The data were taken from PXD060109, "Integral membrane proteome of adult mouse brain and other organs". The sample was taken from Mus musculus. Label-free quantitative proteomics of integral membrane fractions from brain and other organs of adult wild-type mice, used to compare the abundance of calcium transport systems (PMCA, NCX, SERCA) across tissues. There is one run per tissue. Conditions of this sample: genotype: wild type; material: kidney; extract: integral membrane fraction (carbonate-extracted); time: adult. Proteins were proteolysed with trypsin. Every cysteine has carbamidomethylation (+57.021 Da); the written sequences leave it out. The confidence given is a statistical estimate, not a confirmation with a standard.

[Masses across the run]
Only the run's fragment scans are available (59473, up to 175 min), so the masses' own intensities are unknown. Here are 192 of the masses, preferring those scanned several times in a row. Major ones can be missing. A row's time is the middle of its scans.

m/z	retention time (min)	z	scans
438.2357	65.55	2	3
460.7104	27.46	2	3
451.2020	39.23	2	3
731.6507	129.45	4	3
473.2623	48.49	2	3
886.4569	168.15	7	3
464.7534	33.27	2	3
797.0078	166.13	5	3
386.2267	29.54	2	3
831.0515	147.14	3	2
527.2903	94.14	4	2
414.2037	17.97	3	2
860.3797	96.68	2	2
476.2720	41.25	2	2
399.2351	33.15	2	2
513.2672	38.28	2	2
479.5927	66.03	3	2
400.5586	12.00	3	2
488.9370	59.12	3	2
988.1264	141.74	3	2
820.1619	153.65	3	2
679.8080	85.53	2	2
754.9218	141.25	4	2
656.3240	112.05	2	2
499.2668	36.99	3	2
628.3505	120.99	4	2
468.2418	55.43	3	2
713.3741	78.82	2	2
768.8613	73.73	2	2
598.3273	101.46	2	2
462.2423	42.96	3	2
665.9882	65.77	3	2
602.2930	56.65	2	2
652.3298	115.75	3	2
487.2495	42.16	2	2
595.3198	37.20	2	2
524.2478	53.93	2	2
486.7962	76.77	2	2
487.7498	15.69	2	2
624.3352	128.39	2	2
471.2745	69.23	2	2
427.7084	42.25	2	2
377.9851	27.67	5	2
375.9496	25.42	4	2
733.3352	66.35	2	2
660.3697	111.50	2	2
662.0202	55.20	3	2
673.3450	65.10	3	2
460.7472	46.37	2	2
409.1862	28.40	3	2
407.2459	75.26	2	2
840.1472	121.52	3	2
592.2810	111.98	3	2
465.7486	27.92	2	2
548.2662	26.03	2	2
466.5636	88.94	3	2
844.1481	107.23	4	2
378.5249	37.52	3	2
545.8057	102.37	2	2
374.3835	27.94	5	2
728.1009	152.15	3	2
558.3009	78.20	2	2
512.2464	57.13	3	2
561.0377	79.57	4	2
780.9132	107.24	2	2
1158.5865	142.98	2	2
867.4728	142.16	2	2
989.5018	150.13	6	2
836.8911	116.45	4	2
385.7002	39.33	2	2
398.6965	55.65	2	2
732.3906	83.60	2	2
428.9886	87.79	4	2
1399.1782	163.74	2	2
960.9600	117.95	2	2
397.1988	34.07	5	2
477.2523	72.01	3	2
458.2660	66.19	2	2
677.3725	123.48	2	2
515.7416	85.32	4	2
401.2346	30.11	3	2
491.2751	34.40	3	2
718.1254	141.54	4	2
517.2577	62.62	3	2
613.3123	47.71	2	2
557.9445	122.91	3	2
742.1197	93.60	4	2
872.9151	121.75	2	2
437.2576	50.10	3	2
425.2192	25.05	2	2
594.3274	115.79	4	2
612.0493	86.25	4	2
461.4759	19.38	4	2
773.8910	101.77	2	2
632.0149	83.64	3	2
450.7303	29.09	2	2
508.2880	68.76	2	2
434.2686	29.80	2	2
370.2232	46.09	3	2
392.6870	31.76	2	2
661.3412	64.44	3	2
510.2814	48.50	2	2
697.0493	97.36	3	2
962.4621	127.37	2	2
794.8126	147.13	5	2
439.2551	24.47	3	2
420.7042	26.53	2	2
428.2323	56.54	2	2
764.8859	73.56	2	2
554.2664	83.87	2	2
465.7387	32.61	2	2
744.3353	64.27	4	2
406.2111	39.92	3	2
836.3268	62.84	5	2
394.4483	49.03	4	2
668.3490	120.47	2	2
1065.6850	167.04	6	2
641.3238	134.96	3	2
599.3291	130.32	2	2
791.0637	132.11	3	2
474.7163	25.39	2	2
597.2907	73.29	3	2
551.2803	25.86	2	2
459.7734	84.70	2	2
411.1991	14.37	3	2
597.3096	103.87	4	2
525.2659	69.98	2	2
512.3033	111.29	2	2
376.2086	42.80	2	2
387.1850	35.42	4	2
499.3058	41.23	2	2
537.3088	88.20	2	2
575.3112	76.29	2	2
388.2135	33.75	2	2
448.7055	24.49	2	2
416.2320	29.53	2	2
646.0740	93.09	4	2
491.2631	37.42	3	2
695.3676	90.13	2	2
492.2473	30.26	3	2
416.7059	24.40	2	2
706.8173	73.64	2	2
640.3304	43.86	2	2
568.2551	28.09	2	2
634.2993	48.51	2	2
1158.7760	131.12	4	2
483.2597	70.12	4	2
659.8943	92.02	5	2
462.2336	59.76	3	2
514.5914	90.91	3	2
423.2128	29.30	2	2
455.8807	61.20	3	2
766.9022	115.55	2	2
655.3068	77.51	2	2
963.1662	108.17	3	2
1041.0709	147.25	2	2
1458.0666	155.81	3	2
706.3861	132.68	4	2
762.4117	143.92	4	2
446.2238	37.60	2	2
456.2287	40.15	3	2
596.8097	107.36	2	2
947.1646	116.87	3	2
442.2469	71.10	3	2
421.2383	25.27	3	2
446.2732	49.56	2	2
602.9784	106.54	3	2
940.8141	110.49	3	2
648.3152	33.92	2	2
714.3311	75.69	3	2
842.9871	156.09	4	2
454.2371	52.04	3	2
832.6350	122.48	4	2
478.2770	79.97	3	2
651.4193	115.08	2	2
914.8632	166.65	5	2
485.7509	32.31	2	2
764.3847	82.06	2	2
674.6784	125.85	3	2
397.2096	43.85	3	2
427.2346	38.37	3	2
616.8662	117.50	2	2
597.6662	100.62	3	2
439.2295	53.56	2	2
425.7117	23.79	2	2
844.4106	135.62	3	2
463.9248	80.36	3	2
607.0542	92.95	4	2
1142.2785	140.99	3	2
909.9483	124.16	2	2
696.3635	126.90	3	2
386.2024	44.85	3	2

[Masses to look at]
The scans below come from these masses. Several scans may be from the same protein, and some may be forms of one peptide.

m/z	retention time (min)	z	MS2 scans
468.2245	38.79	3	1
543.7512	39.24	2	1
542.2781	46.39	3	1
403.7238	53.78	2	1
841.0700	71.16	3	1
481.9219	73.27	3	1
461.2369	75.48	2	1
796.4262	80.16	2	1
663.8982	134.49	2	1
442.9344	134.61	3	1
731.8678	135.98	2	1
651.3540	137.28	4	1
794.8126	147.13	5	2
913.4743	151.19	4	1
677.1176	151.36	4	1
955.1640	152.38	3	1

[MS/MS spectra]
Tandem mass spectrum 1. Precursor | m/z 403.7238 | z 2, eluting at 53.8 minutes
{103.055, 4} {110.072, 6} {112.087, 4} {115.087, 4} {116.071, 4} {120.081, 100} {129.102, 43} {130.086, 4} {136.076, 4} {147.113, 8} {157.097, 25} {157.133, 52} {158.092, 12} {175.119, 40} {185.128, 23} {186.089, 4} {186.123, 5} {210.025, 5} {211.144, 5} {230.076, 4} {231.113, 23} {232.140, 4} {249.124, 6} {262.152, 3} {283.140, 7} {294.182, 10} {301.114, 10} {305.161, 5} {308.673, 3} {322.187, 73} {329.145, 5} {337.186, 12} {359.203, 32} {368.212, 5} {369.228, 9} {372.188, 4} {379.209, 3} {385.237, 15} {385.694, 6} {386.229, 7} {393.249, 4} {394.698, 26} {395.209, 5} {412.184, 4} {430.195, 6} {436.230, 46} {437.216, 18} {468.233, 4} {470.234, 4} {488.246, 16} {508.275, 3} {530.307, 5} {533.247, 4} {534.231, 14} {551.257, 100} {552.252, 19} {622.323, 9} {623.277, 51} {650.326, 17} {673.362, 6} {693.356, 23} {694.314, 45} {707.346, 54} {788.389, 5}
Match: IANDVFK
Chance of being right: 0.99
Explained peaks:
* 147.113 = y1
* 294.182 = y2
* 393.249 = y3
* 508.275 = y4
* 622.323 = y5
* 693.356 = y6
* 185.128 = b2
* 129.102 = y1-H2O
* 130.086 = y1-NH3
* 157.133 = a2
* 395.209 = precursor-NH3 2+
* 301.114 = internal-AND
* 329.145 = internal-NDV
* 120.081 = F immonium

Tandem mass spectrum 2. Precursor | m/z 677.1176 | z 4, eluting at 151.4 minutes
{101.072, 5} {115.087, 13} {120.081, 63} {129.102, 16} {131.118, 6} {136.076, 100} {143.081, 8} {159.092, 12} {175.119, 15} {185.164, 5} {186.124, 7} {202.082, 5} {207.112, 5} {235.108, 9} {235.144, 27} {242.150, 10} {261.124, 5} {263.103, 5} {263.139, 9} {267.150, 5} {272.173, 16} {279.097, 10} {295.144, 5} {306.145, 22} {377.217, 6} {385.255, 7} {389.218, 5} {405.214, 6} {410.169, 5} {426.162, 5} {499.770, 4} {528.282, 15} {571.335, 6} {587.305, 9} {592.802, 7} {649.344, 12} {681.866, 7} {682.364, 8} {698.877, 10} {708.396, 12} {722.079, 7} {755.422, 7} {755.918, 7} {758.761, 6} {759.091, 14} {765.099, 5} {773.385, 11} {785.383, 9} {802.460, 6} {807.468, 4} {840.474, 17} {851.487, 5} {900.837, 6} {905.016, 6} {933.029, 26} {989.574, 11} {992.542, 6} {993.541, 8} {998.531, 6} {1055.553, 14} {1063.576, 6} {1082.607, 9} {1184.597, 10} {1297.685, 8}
Match: ICSEVLTLLSNLADLANAVHWLPR
Chance of being right: 0.90
Explained peaks:
* 175.119 = y1
* 272.173 = y2
* 385.255 = y3
* 571.335 = y4
* 708.396 = y5
* 807.468 = y6
* 992.542 = y8
* 1063.576 = y9
* 681.866 = y12 2+
* 993.541 = y18-H2O 2+
* 785.383 = b7-H2O
* 159.092 = W immonium
* 682.364 = y12 2+ iso1
Looks chimeric with: AAYVYDFFLQWIGKGLLVLEGPKWFQHR, charge 5, m/z 677.16; its peaks: b2 143.081, b3 306.145, b4 405.214, y4 587.305, y5 773.385, y7 998.531, y8 1055.553, y9 1184.597, y10 1297.685

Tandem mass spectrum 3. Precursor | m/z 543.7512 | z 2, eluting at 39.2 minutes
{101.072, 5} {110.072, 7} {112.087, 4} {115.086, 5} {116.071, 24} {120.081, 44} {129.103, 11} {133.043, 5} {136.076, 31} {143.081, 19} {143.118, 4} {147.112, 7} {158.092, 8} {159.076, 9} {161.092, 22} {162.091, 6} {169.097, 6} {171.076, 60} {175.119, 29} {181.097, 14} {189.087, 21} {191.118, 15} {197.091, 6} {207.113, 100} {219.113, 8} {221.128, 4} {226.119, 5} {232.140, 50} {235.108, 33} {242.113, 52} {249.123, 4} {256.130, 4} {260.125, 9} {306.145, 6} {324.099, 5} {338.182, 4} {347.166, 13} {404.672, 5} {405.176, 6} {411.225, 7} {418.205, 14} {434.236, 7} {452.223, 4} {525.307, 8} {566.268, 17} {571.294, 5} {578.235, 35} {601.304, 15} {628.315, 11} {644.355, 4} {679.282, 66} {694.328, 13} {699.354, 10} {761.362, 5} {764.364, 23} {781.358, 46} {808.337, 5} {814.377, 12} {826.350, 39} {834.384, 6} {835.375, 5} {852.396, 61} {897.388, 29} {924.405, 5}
Match: SFASQNNYR
Chance of being right: 0.99
Explained peaks:
* 175.119 = y1
* 338.182 = y2
* 452.223 = y3
* 566.268 = y4
* 694.328 = y5
* 781.358 = y6
* 852.396 = y7
* 235.108 = b2
* 306.145 = b3
* 158.092 = y1-NH3
* 834.384 = y7-H2O
* 835.375 = y7-NH3
* 207.113 = a2
* 101.072 = Q immonium
* 112.087 = R-NH3 immonium
* 120.081 = F immonium
* 136.076 = Y immonium

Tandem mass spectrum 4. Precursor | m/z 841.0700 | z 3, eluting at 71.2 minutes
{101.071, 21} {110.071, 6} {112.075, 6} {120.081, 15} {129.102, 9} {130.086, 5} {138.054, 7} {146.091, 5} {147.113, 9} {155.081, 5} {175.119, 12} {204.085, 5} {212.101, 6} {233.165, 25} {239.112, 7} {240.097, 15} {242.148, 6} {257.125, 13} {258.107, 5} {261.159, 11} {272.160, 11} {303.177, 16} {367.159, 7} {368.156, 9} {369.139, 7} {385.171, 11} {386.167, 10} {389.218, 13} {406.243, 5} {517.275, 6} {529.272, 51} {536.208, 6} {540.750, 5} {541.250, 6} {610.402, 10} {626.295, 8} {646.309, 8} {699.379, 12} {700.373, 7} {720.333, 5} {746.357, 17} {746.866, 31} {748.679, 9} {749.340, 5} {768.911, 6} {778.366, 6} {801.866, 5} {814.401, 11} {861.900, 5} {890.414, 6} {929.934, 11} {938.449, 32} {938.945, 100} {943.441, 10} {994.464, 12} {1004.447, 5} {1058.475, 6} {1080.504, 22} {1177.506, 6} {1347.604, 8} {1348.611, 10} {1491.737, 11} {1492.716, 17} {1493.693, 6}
Match: FLQQEPGTEPNSIHEDAVPEQR
Chance of being right: 0.99
Explained peaks:
* 175.119 = y1
* 303.177 = y2
* 529.272 = y4
* 699.379 = y6
* 814.401 = y7
* 943.441 = y8
* 1080.504 = y9
* 540.750 = y9 2+
* 1491.737 = y13
* 746.357 = y13 2+
* 938.449 = y17 2+
* 261.159 = b2
* 389.218 = b3
* 517.275 = b4
* 646.309 = b5
* 801.866 = y14-H2O 2+
* 929.934 = y17-NH3 2+
* 994.464 = y18-NH3 2+
* 1058.475 = y19-NH3 2+
* 233.165 = a2
* 155.081 = internal-PG
* 212.101 = internal-PN
* 240.097 = internal-QE-H2O
* 242.148 = internal-LQ
* 257.125 = internal-QQ
* 258.107 = internal-QE
* 368.156 = internal-QQE-H2O
* 385.171 = internal-EPGT
* 386.167 = internal-QQE
* 101.071 = Q immonium
* 110.071 = H immonium
* 120.081 = F immonium
* 541.250 = y9 2+ iso1

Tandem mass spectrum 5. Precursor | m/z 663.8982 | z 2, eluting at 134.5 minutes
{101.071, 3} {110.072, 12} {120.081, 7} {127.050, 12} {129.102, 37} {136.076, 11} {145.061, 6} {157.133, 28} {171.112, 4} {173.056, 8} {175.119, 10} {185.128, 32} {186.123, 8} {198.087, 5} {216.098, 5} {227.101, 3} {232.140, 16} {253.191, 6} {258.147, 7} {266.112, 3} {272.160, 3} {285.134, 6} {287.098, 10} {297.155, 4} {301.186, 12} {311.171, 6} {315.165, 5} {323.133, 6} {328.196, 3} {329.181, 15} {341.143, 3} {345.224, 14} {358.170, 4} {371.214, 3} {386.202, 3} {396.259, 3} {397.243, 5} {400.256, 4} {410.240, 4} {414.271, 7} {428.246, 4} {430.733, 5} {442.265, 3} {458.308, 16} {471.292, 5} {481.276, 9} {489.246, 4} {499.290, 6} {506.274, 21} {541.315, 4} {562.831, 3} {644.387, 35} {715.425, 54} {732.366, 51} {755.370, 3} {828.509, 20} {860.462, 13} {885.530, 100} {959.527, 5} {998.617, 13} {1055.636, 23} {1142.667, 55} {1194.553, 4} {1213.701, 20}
Match: IASGLGLAWIIGR
Chance of being right: 0.99
Explained peaks:
* 175.119 = y1
* 232.140 = y2
* 345.224 = y3
* 458.308 = y4
* 644.387 = y5
* 715.425 = y6
* 828.509 = y7
* 885.530 = y8
* 998.617 = y9
* 1055.636 = y10
* 1142.667 = y11
* 1213.701 = y12
* 185.128 = b2
* 272.160 = b3
* 329.181 = b4
* 442.265 = b5
* 499.290 = b6
* 328.196 = y3-NH3
* 562.831 = y11-H2O 2+
* 311.171 = b4-H2O
* 481.276 = b6-H2O
* 157.133 = a2
* 301.186 = a4
* 414.271 = a5
* 471.292 = a6
* 127.050 = internal-SG-H2O
* 145.061 = internal-SG
* 171.112 = internal-GL
* 198.087 = internal-ASG-H2O
* 216.098 = internal-ASG
* 258.147 = internal-SGL
* 315.165 = internal-SGLG
Looks chimeric with: GDNVYEFHLEFLDLVKPEPAYR, charge 4, m/z 663.58; its peaks: b2 173.056, b3 287.098, y4 506.274, y6 732.366, y7 860.462, y8 959.527

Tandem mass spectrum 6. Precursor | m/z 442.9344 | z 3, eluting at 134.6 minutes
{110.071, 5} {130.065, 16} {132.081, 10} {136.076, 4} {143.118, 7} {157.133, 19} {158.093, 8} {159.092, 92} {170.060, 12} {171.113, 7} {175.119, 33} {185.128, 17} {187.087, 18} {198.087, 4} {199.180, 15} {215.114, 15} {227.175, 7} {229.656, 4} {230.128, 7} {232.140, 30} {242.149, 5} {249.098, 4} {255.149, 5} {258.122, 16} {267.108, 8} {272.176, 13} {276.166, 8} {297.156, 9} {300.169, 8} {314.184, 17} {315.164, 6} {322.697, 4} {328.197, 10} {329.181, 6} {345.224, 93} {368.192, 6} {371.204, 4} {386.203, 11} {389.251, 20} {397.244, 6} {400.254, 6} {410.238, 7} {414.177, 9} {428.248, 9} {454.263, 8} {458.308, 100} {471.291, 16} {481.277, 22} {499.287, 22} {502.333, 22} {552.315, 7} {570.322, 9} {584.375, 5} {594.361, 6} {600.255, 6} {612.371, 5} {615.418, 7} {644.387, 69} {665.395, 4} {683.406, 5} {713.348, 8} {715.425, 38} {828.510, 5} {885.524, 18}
Same neutral mass as scan 5, in a different charge state and at about the same time. Shared peaks include that scan's y1, y2, y3, y4, y5, y6, y7 and y8.
Match: IASGLGLAWIIGR
Chance of being right: 0.99
Explained peaks:
* 175.119 = y1
* 232.140 = y2
* 345.224 = y3
* 458.308 = y4
* 229.656 = y4 2+
* 644.387 = y5
* 322.697 = y5 2+
* 715.425 = y6
* 828.510 = y7
* 885.524 = y8
* 185.128 = b2
* 329.181 = b4
* 499.287 = b6
* 612.371 = b7
* 683.406 = b8
* 158.093 = y1-NH3
* 215.114 = y2-NH3
* 328.197 = y3-NH3
* 314.184 = y5-NH3 2+
* 481.277 = b6-H2O
* 594.361 = b7-H2O
* 665.395 = b8-H2O
* 157.133 = a2
* 471.291 = a6
* 584.375 = a7
* 143.118 = internal-GL-CO
* 171.113 = internal-GL
* 199.180 = internal-II-CO
* 227.175 = internal-II
* 230.128 = internal-AW-CO
* 242.149 = internal-GLA
* 258.122 = internal-AW
* 272.176 = internal-WI-CO
* 300.169 = internal-WI
* 315.164 = internal-SGLG
* 159.092 = W immonium

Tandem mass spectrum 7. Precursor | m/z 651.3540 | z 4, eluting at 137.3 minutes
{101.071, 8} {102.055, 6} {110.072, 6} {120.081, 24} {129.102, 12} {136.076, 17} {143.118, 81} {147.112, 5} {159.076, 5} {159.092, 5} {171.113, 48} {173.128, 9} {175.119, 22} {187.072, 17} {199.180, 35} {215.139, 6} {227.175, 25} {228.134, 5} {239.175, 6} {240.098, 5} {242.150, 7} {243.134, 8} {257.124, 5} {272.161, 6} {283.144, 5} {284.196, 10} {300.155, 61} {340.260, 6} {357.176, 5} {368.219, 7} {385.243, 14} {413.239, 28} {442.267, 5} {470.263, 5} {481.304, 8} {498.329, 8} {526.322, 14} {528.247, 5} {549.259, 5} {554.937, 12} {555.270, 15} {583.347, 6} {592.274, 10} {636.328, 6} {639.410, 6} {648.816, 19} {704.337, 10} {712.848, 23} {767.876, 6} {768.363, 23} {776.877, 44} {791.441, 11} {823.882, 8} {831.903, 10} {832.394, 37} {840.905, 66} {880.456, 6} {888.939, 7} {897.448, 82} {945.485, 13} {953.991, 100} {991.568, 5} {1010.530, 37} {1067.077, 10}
Match: GLLGELILLQQQIQEHEEEARR
Chance of being right: 0.99
Explained peaks:
* 175.119 = y1
* 528.247 = y8 2+
* 592.274 = y9 2+
* 648.816 = y10 2+
* 712.848 = y11 2+
* 776.877 = y12 2+
* 840.905 = y13 2+
* 897.448 = y14 2+
* 953.991 = y15 2+
* 636.328 = y15 3+
* 1010.530 = y16 2+
* 1067.077 = y17 2+
* 171.113 = b2
* 284.196 = b3
* 470.263 = b5
* 583.347 = b6
* 704.337 = y11-NH3 2+
* 767.876 = y12-H2O 2+
* 768.363 = y12-NH3 2+
* 831.903 = y13-H2O 2+
* 832.394 = y13-NH3 2+
* 888.939 = y14-NH3 2+
* 945.485 = y15-NH3 2+
* 143.118 = a2
* 442.267 = a5
* 159.076 = internal-GE-CO
* 187.072 = internal-GE
* 199.180 = internal-LL-CO
* 215.139 = internal-EL-CO
* 227.175 = internal-LL
* 242.150 = internal-LQ
* 243.134 = internal-EL
* 257.124 = internal-QQ
* 300.155 = internal-LGE
* 340.260 = internal-LIL
* 413.239 = internal-LLGE
* 101.071 = Q immonium
* 102.055 = E immonium
* 110.072 = H immonium

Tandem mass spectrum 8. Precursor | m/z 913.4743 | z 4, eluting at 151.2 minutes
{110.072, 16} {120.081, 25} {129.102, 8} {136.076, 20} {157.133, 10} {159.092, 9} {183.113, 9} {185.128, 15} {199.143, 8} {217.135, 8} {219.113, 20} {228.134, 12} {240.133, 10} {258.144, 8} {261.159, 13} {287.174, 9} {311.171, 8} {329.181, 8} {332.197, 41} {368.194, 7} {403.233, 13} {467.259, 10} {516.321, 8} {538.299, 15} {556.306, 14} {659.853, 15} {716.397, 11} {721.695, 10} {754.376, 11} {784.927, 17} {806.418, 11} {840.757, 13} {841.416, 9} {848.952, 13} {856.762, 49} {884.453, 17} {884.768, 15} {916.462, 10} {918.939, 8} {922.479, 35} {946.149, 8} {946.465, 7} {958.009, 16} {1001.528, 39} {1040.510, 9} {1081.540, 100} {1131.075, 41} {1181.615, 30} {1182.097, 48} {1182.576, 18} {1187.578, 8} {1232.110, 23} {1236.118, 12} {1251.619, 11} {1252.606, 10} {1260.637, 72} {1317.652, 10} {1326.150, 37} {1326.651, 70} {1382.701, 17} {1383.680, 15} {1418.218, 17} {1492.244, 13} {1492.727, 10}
Match: GAVGSLALFALMGTTVCSAFQHLGWIRPGLGYGSR
Chance of being right: 0.99
Explained peaks:
* 806.418 = y8
* 538.299 = y10 2+
* 659.853 = y12 2+
* 716.397 = y13 2+
* 784.927 = y14 2+
* 848.952 = y15 2+
* 922.479 = y16 2+
* 958.009 = y17 2+
* 1001.528 = y18 2+
* 1081.540 = y19 2+
* 1131.075 = y20 2+
* 754.376 = y20 3+
* 1181.615 = y21 2+
* 1232.110 = y22 2+
* 1260.637 = y23 2+
* 840.757 = y23 3+
* 1326.150 = y24 2+
* 884.453 = y24 3+
* 1382.701 = y25 2+
* 1418.218 = y26 2+
* 228.134 = b3
* 556.306 = b7
* 1251.619 = y23-H2O 2+
* 1317.652 = y24-NH3 2+
* 467.259 = b6-H2O
* 157.133 = internal-LA-CO
* 185.128 = internal-LA
* 219.113 = internal-FA
* 240.133 = internal-GSL-H2O
* 258.144 = internal-GSL
* 261.159 = internal-LF
* 329.181 = internal-GSLA
* 332.197 = internal-ALF
* 403.233 = internal-ALFA
* 110.072 = H immonium
* 120.081 = F immonium
* 136.076 = Y immonium
* 159.092 = W immonium
* 1326.651 = y24 2+ iso1

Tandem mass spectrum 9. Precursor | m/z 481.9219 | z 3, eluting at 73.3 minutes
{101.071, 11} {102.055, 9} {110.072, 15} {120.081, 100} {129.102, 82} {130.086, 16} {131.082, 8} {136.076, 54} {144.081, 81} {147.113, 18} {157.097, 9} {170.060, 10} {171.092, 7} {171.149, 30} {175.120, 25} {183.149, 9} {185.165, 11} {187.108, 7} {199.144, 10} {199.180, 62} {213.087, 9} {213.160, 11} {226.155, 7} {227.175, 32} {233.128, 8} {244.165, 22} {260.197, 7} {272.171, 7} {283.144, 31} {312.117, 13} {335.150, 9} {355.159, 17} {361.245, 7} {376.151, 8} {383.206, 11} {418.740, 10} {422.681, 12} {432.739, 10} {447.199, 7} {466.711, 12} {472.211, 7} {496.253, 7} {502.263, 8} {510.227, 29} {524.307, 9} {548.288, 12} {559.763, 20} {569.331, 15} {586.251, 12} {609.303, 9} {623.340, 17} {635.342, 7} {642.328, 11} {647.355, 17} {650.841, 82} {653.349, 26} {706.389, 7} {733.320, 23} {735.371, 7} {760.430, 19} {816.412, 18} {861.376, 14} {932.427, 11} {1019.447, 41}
Match: LLVVSAQFNHCR
Chance of being right: 0.99
Explained peaks:
* 175.120 = y1
* 335.150 = y2
* 472.211 = y3
* 586.251 = y4
* 733.320 = y5
* 861.376 = y6
* 466.711 = y7 2+
* 1019.447 = y8
* 510.227 = y8 2+
* 559.763 = y9 2+
* 227.175 = b2
* 422.681 = y6-NH3 2+
* 199.180 = a2
* 101.071 = Q immonium
* 110.072 = H immonium
* 120.081 = F immonium
Looks chimeric with: FYEYTLK, charge 2, m/z 482.24; its peaks: y1 147.113, y2 260.197, y3 361.245, y4 524.307, y5 653.349, y6 816.412

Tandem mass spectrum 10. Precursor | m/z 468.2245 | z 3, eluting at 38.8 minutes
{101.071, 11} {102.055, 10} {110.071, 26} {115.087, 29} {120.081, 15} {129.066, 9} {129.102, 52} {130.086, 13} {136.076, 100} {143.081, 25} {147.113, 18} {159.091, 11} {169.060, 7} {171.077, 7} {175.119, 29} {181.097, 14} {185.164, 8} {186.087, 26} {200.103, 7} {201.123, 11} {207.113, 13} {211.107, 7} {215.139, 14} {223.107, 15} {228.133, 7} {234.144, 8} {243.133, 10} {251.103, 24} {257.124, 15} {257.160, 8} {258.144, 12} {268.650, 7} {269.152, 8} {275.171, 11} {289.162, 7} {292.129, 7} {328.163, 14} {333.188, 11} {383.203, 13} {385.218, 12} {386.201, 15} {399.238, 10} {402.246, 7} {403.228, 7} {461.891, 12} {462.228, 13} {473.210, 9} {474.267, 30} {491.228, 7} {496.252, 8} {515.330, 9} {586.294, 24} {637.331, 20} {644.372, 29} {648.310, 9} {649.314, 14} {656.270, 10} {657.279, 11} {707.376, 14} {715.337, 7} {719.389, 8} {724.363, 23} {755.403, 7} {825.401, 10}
Match: AAGQYSTSYAQQK
Chance of being right: 0.99
Explained peaks:
* 147.113 = y1
* 275.171 = y2
* 403.228 = y3
* 474.267 = y4
* 637.331 = y5
* 724.363 = y6
* 825.401 = y7
* 143.081 = b2
* 200.103 = b3
* 328.163 = b4
* 491.228 = b5
* 129.102 = y1-H2O
* 130.086 = y1-NH3
* 257.160 = y2-H2O
* 258.144 = y2-NH3
* 385.218 = y3-H2O
* 386.201 = y3-NH3
* 473.210 = b5-H2O
* 115.087 = a2
* 257.124 = internal-AGQ
* 101.071 = Q immonium
* 136.076 = Y immonium
Looks chimeric with: RLEHSEWESAR, charge 3, m/z 467.23; its peaks: y1 175.119, y3 333.188, b3 399.238, y4 462.228, y5 648.310

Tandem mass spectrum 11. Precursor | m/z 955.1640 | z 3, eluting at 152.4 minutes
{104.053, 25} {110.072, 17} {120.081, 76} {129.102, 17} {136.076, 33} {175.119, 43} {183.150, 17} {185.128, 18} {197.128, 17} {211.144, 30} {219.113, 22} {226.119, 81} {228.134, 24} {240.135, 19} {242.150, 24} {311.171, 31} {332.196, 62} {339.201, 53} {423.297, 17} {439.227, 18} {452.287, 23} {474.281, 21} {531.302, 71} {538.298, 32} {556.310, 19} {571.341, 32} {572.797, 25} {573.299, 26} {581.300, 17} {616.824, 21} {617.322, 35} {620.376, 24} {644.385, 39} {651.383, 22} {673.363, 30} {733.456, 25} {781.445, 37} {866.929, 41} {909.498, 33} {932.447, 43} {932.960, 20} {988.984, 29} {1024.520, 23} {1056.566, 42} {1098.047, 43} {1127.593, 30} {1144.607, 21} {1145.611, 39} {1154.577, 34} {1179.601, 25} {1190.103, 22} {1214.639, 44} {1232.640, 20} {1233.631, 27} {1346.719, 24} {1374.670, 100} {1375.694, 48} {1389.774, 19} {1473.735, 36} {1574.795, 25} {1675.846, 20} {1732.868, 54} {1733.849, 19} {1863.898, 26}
Against scan 8, this peptide measures about 787.40 Da lighter. Shared peaks include scan 8's b3 and b7. Shifted by that mass, divided by the ion's charge: scan 8's y23 2+ to 866.929 (y15 2+ here), y24 2+ to 932.447 (y16 2+ here), y25 2+ to 988.984 (y17 2+ here), y26 2+ to 1024.520 (y18 2+ here).
Match: GAVGSLALFALMGTTVCSAFQHLGWIR
Chance of being right: 0.99
Explained peaks:
* 175.119 = y1
* 474.281 = y3
* 531.302 = y4
* 644.385 = y5
* 781.445 = y6
* 909.498 = y7
* 1056.566 = y8
* 1127.593 = y9
* 1214.639 = y10
* 1374.670 = y11
* 1473.735 = y12
* 1574.795 = y13
* 1675.846 = y14
* 1732.868 = y15
* 866.929 = y15 2+
* 1863.898 = y16
* 932.447 = y16 2+
* 988.984 = y17 2+
* 1024.520 = y18 2+
* 1098.047 = y19 2+
* 1154.577 = y20 2+
* 1190.103 = y21 2+
* 228.134 = b3
* 556.310 = b7
* 538.298 = b7-H2O
* 651.383 = b8-H2O
* 185.128 = internal-LA
* 219.113 = internal-FA
* 332.196 = internal-ALF
* 104.053 = M immonium
* 110.072 = H immonium
* 120.081 = F immonium

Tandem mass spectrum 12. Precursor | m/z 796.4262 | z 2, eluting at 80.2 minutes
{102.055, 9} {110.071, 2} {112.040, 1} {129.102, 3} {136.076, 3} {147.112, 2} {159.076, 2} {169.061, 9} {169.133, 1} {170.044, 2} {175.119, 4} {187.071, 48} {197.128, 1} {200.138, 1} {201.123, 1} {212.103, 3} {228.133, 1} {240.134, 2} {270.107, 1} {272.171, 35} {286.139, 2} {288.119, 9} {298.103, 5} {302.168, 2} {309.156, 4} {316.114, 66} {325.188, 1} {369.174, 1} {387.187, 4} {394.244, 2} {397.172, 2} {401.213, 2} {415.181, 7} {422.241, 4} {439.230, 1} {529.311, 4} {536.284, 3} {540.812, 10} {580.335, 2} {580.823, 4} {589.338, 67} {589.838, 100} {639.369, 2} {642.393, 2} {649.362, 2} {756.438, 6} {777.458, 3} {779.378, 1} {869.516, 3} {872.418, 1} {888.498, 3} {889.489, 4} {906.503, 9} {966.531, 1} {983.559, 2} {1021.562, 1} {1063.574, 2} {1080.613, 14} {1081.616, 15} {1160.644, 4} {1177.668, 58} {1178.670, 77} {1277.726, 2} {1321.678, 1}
Match: [+42.0106]-SGEVPPNINIKEPR
Chance of being right: 0.99
Explained peaks:
* 175.119 = y1
* 272.171 = y2
* 401.213 = y3
* 529.311 = y4
* 642.393 = y5
* 756.438 = y6
* 869.516 = y7
* 983.559 = y8
* 1080.613 = y9
* 540.812 = y9 2+
* 1177.668 = y10
* 589.338 = y10 2+
* 187.071 = b2
* 316.114 = b3
* 415.181 = b4
* 966.531 = y8-NH3
* 1160.644 = y10-NH3
* 580.335 = y10-H2O 2+
* 580.823 = y10-NH3 2+
* 169.061 = b2-H2O
* 298.103 = b3-H2O
* 397.172 = b4-H2O
* 102.055 = a1
* 159.076 = a2
* 288.119 = a3
* 387.187 = a4
* 169.133 = internal-VP-CO
* 197.128 = internal-VP
* 200.138 = internal-NI-CO
* 212.103 = internal-PN
* 228.133 = internal-NI
* 286.139 = internal-GEV
* 309.156 = internal-PPN
* 325.188 = internal-PNI
* 422.241 = internal-PPNI
* 439.230 = internal-PNIN
* 536.284 = internal-PPNIN
* 649.362 = internal-PPNINI
* 1081.616 = y9 iso1
* 1178.670 = y10 iso1

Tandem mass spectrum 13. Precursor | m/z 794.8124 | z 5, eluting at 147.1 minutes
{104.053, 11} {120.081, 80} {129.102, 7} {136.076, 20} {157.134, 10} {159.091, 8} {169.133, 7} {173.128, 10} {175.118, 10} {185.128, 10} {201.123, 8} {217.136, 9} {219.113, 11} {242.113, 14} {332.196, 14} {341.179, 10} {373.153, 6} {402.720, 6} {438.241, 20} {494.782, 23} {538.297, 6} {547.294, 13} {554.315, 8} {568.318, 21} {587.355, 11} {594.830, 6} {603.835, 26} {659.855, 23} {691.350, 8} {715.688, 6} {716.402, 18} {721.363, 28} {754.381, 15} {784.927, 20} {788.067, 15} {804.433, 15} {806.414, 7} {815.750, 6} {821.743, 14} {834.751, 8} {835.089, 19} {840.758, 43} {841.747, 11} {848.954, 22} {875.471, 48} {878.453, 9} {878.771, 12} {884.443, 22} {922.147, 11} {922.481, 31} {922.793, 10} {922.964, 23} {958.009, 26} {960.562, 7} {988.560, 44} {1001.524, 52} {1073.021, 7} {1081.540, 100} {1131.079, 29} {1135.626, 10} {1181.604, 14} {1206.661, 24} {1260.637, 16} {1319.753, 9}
Relative to scan 8, the neutral mass is about 319.16 Da heavier. Shared peaks include scan 8's y18 2+, y19 2+, y20 2+, y20 3+, y21 2+, y23 2+, y23 3+ and y24 3+. Shifted by that mass: scan 8's b3 to 547.294 (b5 here), b7 to 875.471 (b9 here).
Match: YRGAVGSLALFALMGTTVCSAFQHLGWIRPGLGYGSR
Chance of being right: 0.99
Explained peaks:
* 175.118 = y1
* 806.414 = y8
* 538.297 = y10 2+
* 659.855 = y12 2+
* 716.402 = y13 2+
* 784.927 = y14 2+
* 848.954 = y15 2+
* 922.481 = y16 2+
* 958.009 = y17 2+
* 1001.524 = y18 2+
* 1081.540 = y19 2+
* 721.363 = y19 3+
* 1131.079 = y20 2+
* 754.381 = y20 3+
* 1181.604 = y21 2+
* 788.067 = y21 3+
* 821.743 = y22 3+
* 1260.637 = y23 2+
* 840.758 = y23 3+
* 884.443 = y24 3+
* 922.147 = y25 3+
* 547.294 = b5
* 691.350 = b7
* 804.433 = b8
* 402.720 = b8 2+
* 875.471 = b9
* 438.241 = b9 2+
* 988.560 = b10
* 494.782 = b10 2+
* 1135.626 = b11
* 568.318 = b11 2+
* 1206.661 = b12
* 603.835 = b12 2+
* 1319.753 = b13
* 1073.021 = y19-NH3 2+
* 594.830 = b12-H2O 2+
* 960.562 = a10
* 157.134 = internal-LA-CO
* 173.128 = internal-SL-CO
* 185.128 = internal-LA
* 201.123 = internal-SL
* 219.113 = internal-FA
* 332.196 = internal-ALF
* 104.053 = M immonium
* 120.081 = F immonium
* 136.076 = Y immonium
* 159.091 = W immonium

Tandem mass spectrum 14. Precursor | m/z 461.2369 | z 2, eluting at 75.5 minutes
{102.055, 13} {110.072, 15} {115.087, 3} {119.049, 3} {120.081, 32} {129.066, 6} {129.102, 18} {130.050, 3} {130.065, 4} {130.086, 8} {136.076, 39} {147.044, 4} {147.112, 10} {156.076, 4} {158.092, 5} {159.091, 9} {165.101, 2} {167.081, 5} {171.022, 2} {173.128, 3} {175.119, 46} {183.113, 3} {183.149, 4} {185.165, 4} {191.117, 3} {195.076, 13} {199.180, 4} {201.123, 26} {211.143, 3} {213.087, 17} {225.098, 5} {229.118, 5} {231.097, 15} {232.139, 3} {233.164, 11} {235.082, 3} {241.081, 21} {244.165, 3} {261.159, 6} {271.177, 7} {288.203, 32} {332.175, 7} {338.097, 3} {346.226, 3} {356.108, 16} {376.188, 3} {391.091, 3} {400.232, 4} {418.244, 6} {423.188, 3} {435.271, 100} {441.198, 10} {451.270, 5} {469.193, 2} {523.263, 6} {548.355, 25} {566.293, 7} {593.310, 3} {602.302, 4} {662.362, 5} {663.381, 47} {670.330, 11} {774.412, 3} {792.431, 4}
Match: EEDIFIR
Chance of being right: 0.95
Explained peaks:
* 175.119 = y1
* 288.203 = y2
* 435.271 = y3
* 548.355 = y4
* 663.381 = y5
* 792.431 = y6
* 158.092 = y1-NH3
* 271.177 = y2-NH3
* 418.244 = y3-NH3
* 774.412 = y6-H2O
* 241.081 = b2-H2O
* 356.108 = b3-H2O
* 469.193 = b4-H2O
* 102.055 = a1
* 231.097 = a2
* 201.123 = internal-DI-CO
* 229.118 = internal-DI
* 233.164 = internal-IF-CO
* 261.159 = internal-IF
* 376.188 = internal-DIF
* 120.081 = F immonium

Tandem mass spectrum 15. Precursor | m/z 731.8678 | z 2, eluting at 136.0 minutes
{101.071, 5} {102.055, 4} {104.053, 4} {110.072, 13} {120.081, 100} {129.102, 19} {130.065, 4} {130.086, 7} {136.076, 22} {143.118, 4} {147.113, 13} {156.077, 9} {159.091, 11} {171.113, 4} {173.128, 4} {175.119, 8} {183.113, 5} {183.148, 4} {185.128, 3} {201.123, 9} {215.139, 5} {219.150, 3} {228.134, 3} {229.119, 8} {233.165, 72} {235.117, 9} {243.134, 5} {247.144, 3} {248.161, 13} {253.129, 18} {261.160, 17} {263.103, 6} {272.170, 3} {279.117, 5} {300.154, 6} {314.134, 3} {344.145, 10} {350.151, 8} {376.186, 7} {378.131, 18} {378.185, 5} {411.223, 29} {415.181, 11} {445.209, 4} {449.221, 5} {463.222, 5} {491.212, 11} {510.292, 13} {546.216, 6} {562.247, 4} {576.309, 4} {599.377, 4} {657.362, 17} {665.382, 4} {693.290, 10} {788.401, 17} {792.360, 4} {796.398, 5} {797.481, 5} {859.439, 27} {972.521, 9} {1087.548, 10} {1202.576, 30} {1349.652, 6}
Match: LFDDLAMFVYTK
Chance of being right: 0.99
Explained peaks:
* 147.113 = y1
* 248.161 = y2
* 411.223 = y3
* 510.292 = y4
* 657.362 = y5
* 788.401 = y6
* 859.439 = y7
* 972.521 = y8
* 1087.548 = y9
* 1202.576 = y10
* 1349.652 = y11
* 261.160 = b2
* 376.186 = b3
* 491.212 = b4
* 129.102 = y1-H2O
* 130.086 = y1-NH3
* 233.165 = a2
* 463.222 = a4
* 185.128 = internal-LA
* 201.123 = internal-DL-CO
* 219.150 = internal-FV-CO
* 229.119 = internal-DL
* 247.144 = internal-FV
* 263.103 = internal-FD
* 279.117 = internal-MF
* 300.154 = internal-DLA
* 344.145 = internal-DDL
* 350.151 = internal-AMF
* 378.131 = internal-FDD
* 378.185 = internal-MFV
* 415.181 = internal-DDLA
* 449.221 = internal-AMFV
* 104.053 = M immonium
* 120.081 = F immonium
* 136.076 = Y immonium

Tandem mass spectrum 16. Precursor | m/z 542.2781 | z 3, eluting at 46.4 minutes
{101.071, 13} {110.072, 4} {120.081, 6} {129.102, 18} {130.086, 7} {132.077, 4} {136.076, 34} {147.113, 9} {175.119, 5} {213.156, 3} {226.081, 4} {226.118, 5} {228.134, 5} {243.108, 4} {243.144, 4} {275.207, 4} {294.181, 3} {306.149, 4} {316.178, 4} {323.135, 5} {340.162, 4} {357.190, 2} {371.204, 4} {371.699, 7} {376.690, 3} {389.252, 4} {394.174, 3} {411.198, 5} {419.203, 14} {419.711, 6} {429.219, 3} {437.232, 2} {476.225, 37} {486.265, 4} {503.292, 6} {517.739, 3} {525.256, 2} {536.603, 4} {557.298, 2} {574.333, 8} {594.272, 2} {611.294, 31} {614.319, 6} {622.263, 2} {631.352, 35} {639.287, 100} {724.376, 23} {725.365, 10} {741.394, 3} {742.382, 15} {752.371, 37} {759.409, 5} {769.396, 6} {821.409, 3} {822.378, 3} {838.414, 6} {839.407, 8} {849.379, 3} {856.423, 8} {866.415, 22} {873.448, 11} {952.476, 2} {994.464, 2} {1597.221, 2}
Match: RFDGYLNQGANNKK
Chance of being right: 0.99
Explained peaks:
* 147.113 = y1
* 275.207 = y2
* 389.252 = y3
* 503.292 = y4
* 574.333 = y5
* 631.352 = y6
* 316.178 = y6 2+
* 759.409 = y7
* 873.448 = y8
* 437.232 = y8 2+
* 419.203 = b3
* 476.225 = b4
* 639.287 = b5
* 752.371 = b6
* 376.690 = b6 2+
* 866.415 = b7
* 994.464 = b8
* 129.102 = y1-H2O
* 130.086 = y1-NH3
* 486.265 = y4-NH3
* 557.298 = y5-NH3
* 614.319 = y6-NH3
* 742.382 = y7-NH3
* 371.699 = y7-NH3 2+
* 856.423 = y8-NH3
* 622.263 = b5-NH3
* 517.739 = b9-NH3 2+
* 611.294 = a5
* 724.376 = a6
* 838.414 = a7
* 536.603 = precursor-NH3 3+
* 228.134 = internal-LN
* 243.108 = internal-NQ
* 243.144 = internal-NK
* 357.190 = internal-NNK
* 101.071 = Q immonium
* 120.081 = F immonium
* 136.076 = Y immonium

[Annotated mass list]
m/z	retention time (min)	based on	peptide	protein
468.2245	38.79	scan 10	AAGQYSTSYAQQK	Opa1
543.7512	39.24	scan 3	SFASQNNYR	Slc26a11
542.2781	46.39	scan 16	RFDGYLNQGANNKK	Slc27a4
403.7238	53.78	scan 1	IANDVFK	Slc27a4
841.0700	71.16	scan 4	FLQQEPGTEPNSIHEDAVPEQR	Slc26a11
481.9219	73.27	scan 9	LLVVSAQFNHCR	Pex11g
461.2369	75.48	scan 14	EEDIFIR	Pex11g (or a close relative)
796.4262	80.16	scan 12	[+42.0106]-SGEVPPNINIKEPR	Sfxn1
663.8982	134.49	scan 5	IASGLGLAWIIGR	Mgst3
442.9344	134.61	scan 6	IASGLGLAWIIGR	Mgst3
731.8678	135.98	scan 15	LFDDLAMFVYTK	Pex11g
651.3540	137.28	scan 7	GLLGELILLQQQIQEHEEEARR	Opa1
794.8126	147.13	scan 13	YRGAVGSLALFALMGTTVCSAFQHLGWIRPGLGYGSR	Mgst3
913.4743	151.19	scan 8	GAVGSLALFALMGTTVCSAFQHLGWIRPGLGYGSR	Mgst3
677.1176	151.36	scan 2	ICSEVLTLLSNLADLANAVHWLPR	Pex11g
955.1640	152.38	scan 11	GAVGSLALFALMGTTVCSAFQHLGWIR	Mgst3

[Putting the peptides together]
- Scans 1 and 16: 2 peptides of Long-chain fatty acid transport protein 4 (Slc27a4, Q91VE0). These scans cover residues 459-479 of its 643 residues.
- Scans 2, 9, 14 and 15: 4 peptides of Peroxisomal membrane protein 11C (Pex11g, Q6P6M5). These scans cover residues 49-60, 65-76, 84-90 and 178-201 of its 241 residues. 1 of the peptides could also come from a close relative.
- Scans 3 and 4: 2 peptides of Sodium-independent sulfate anion transporter (Slc26a11, Q80ZD3). These scans cover residues 310-318 and 562-583 of its 593 residues.
- Scans 5, 6, 8, 11 and 13: 4 peptides of Glutathione S-transferase 3, mitochondrial (Mgst3, Q9CPU4). These scans cover residues 85-97 and 113-149 of its 153 residues.
- Scans 7 and 10: 2 peptides of Isoform 2 of Dynamin-like GTPase OPA1, mitochondrial (Opa1, P58281-2). These scans cover residues 209-243 of its 997 residues.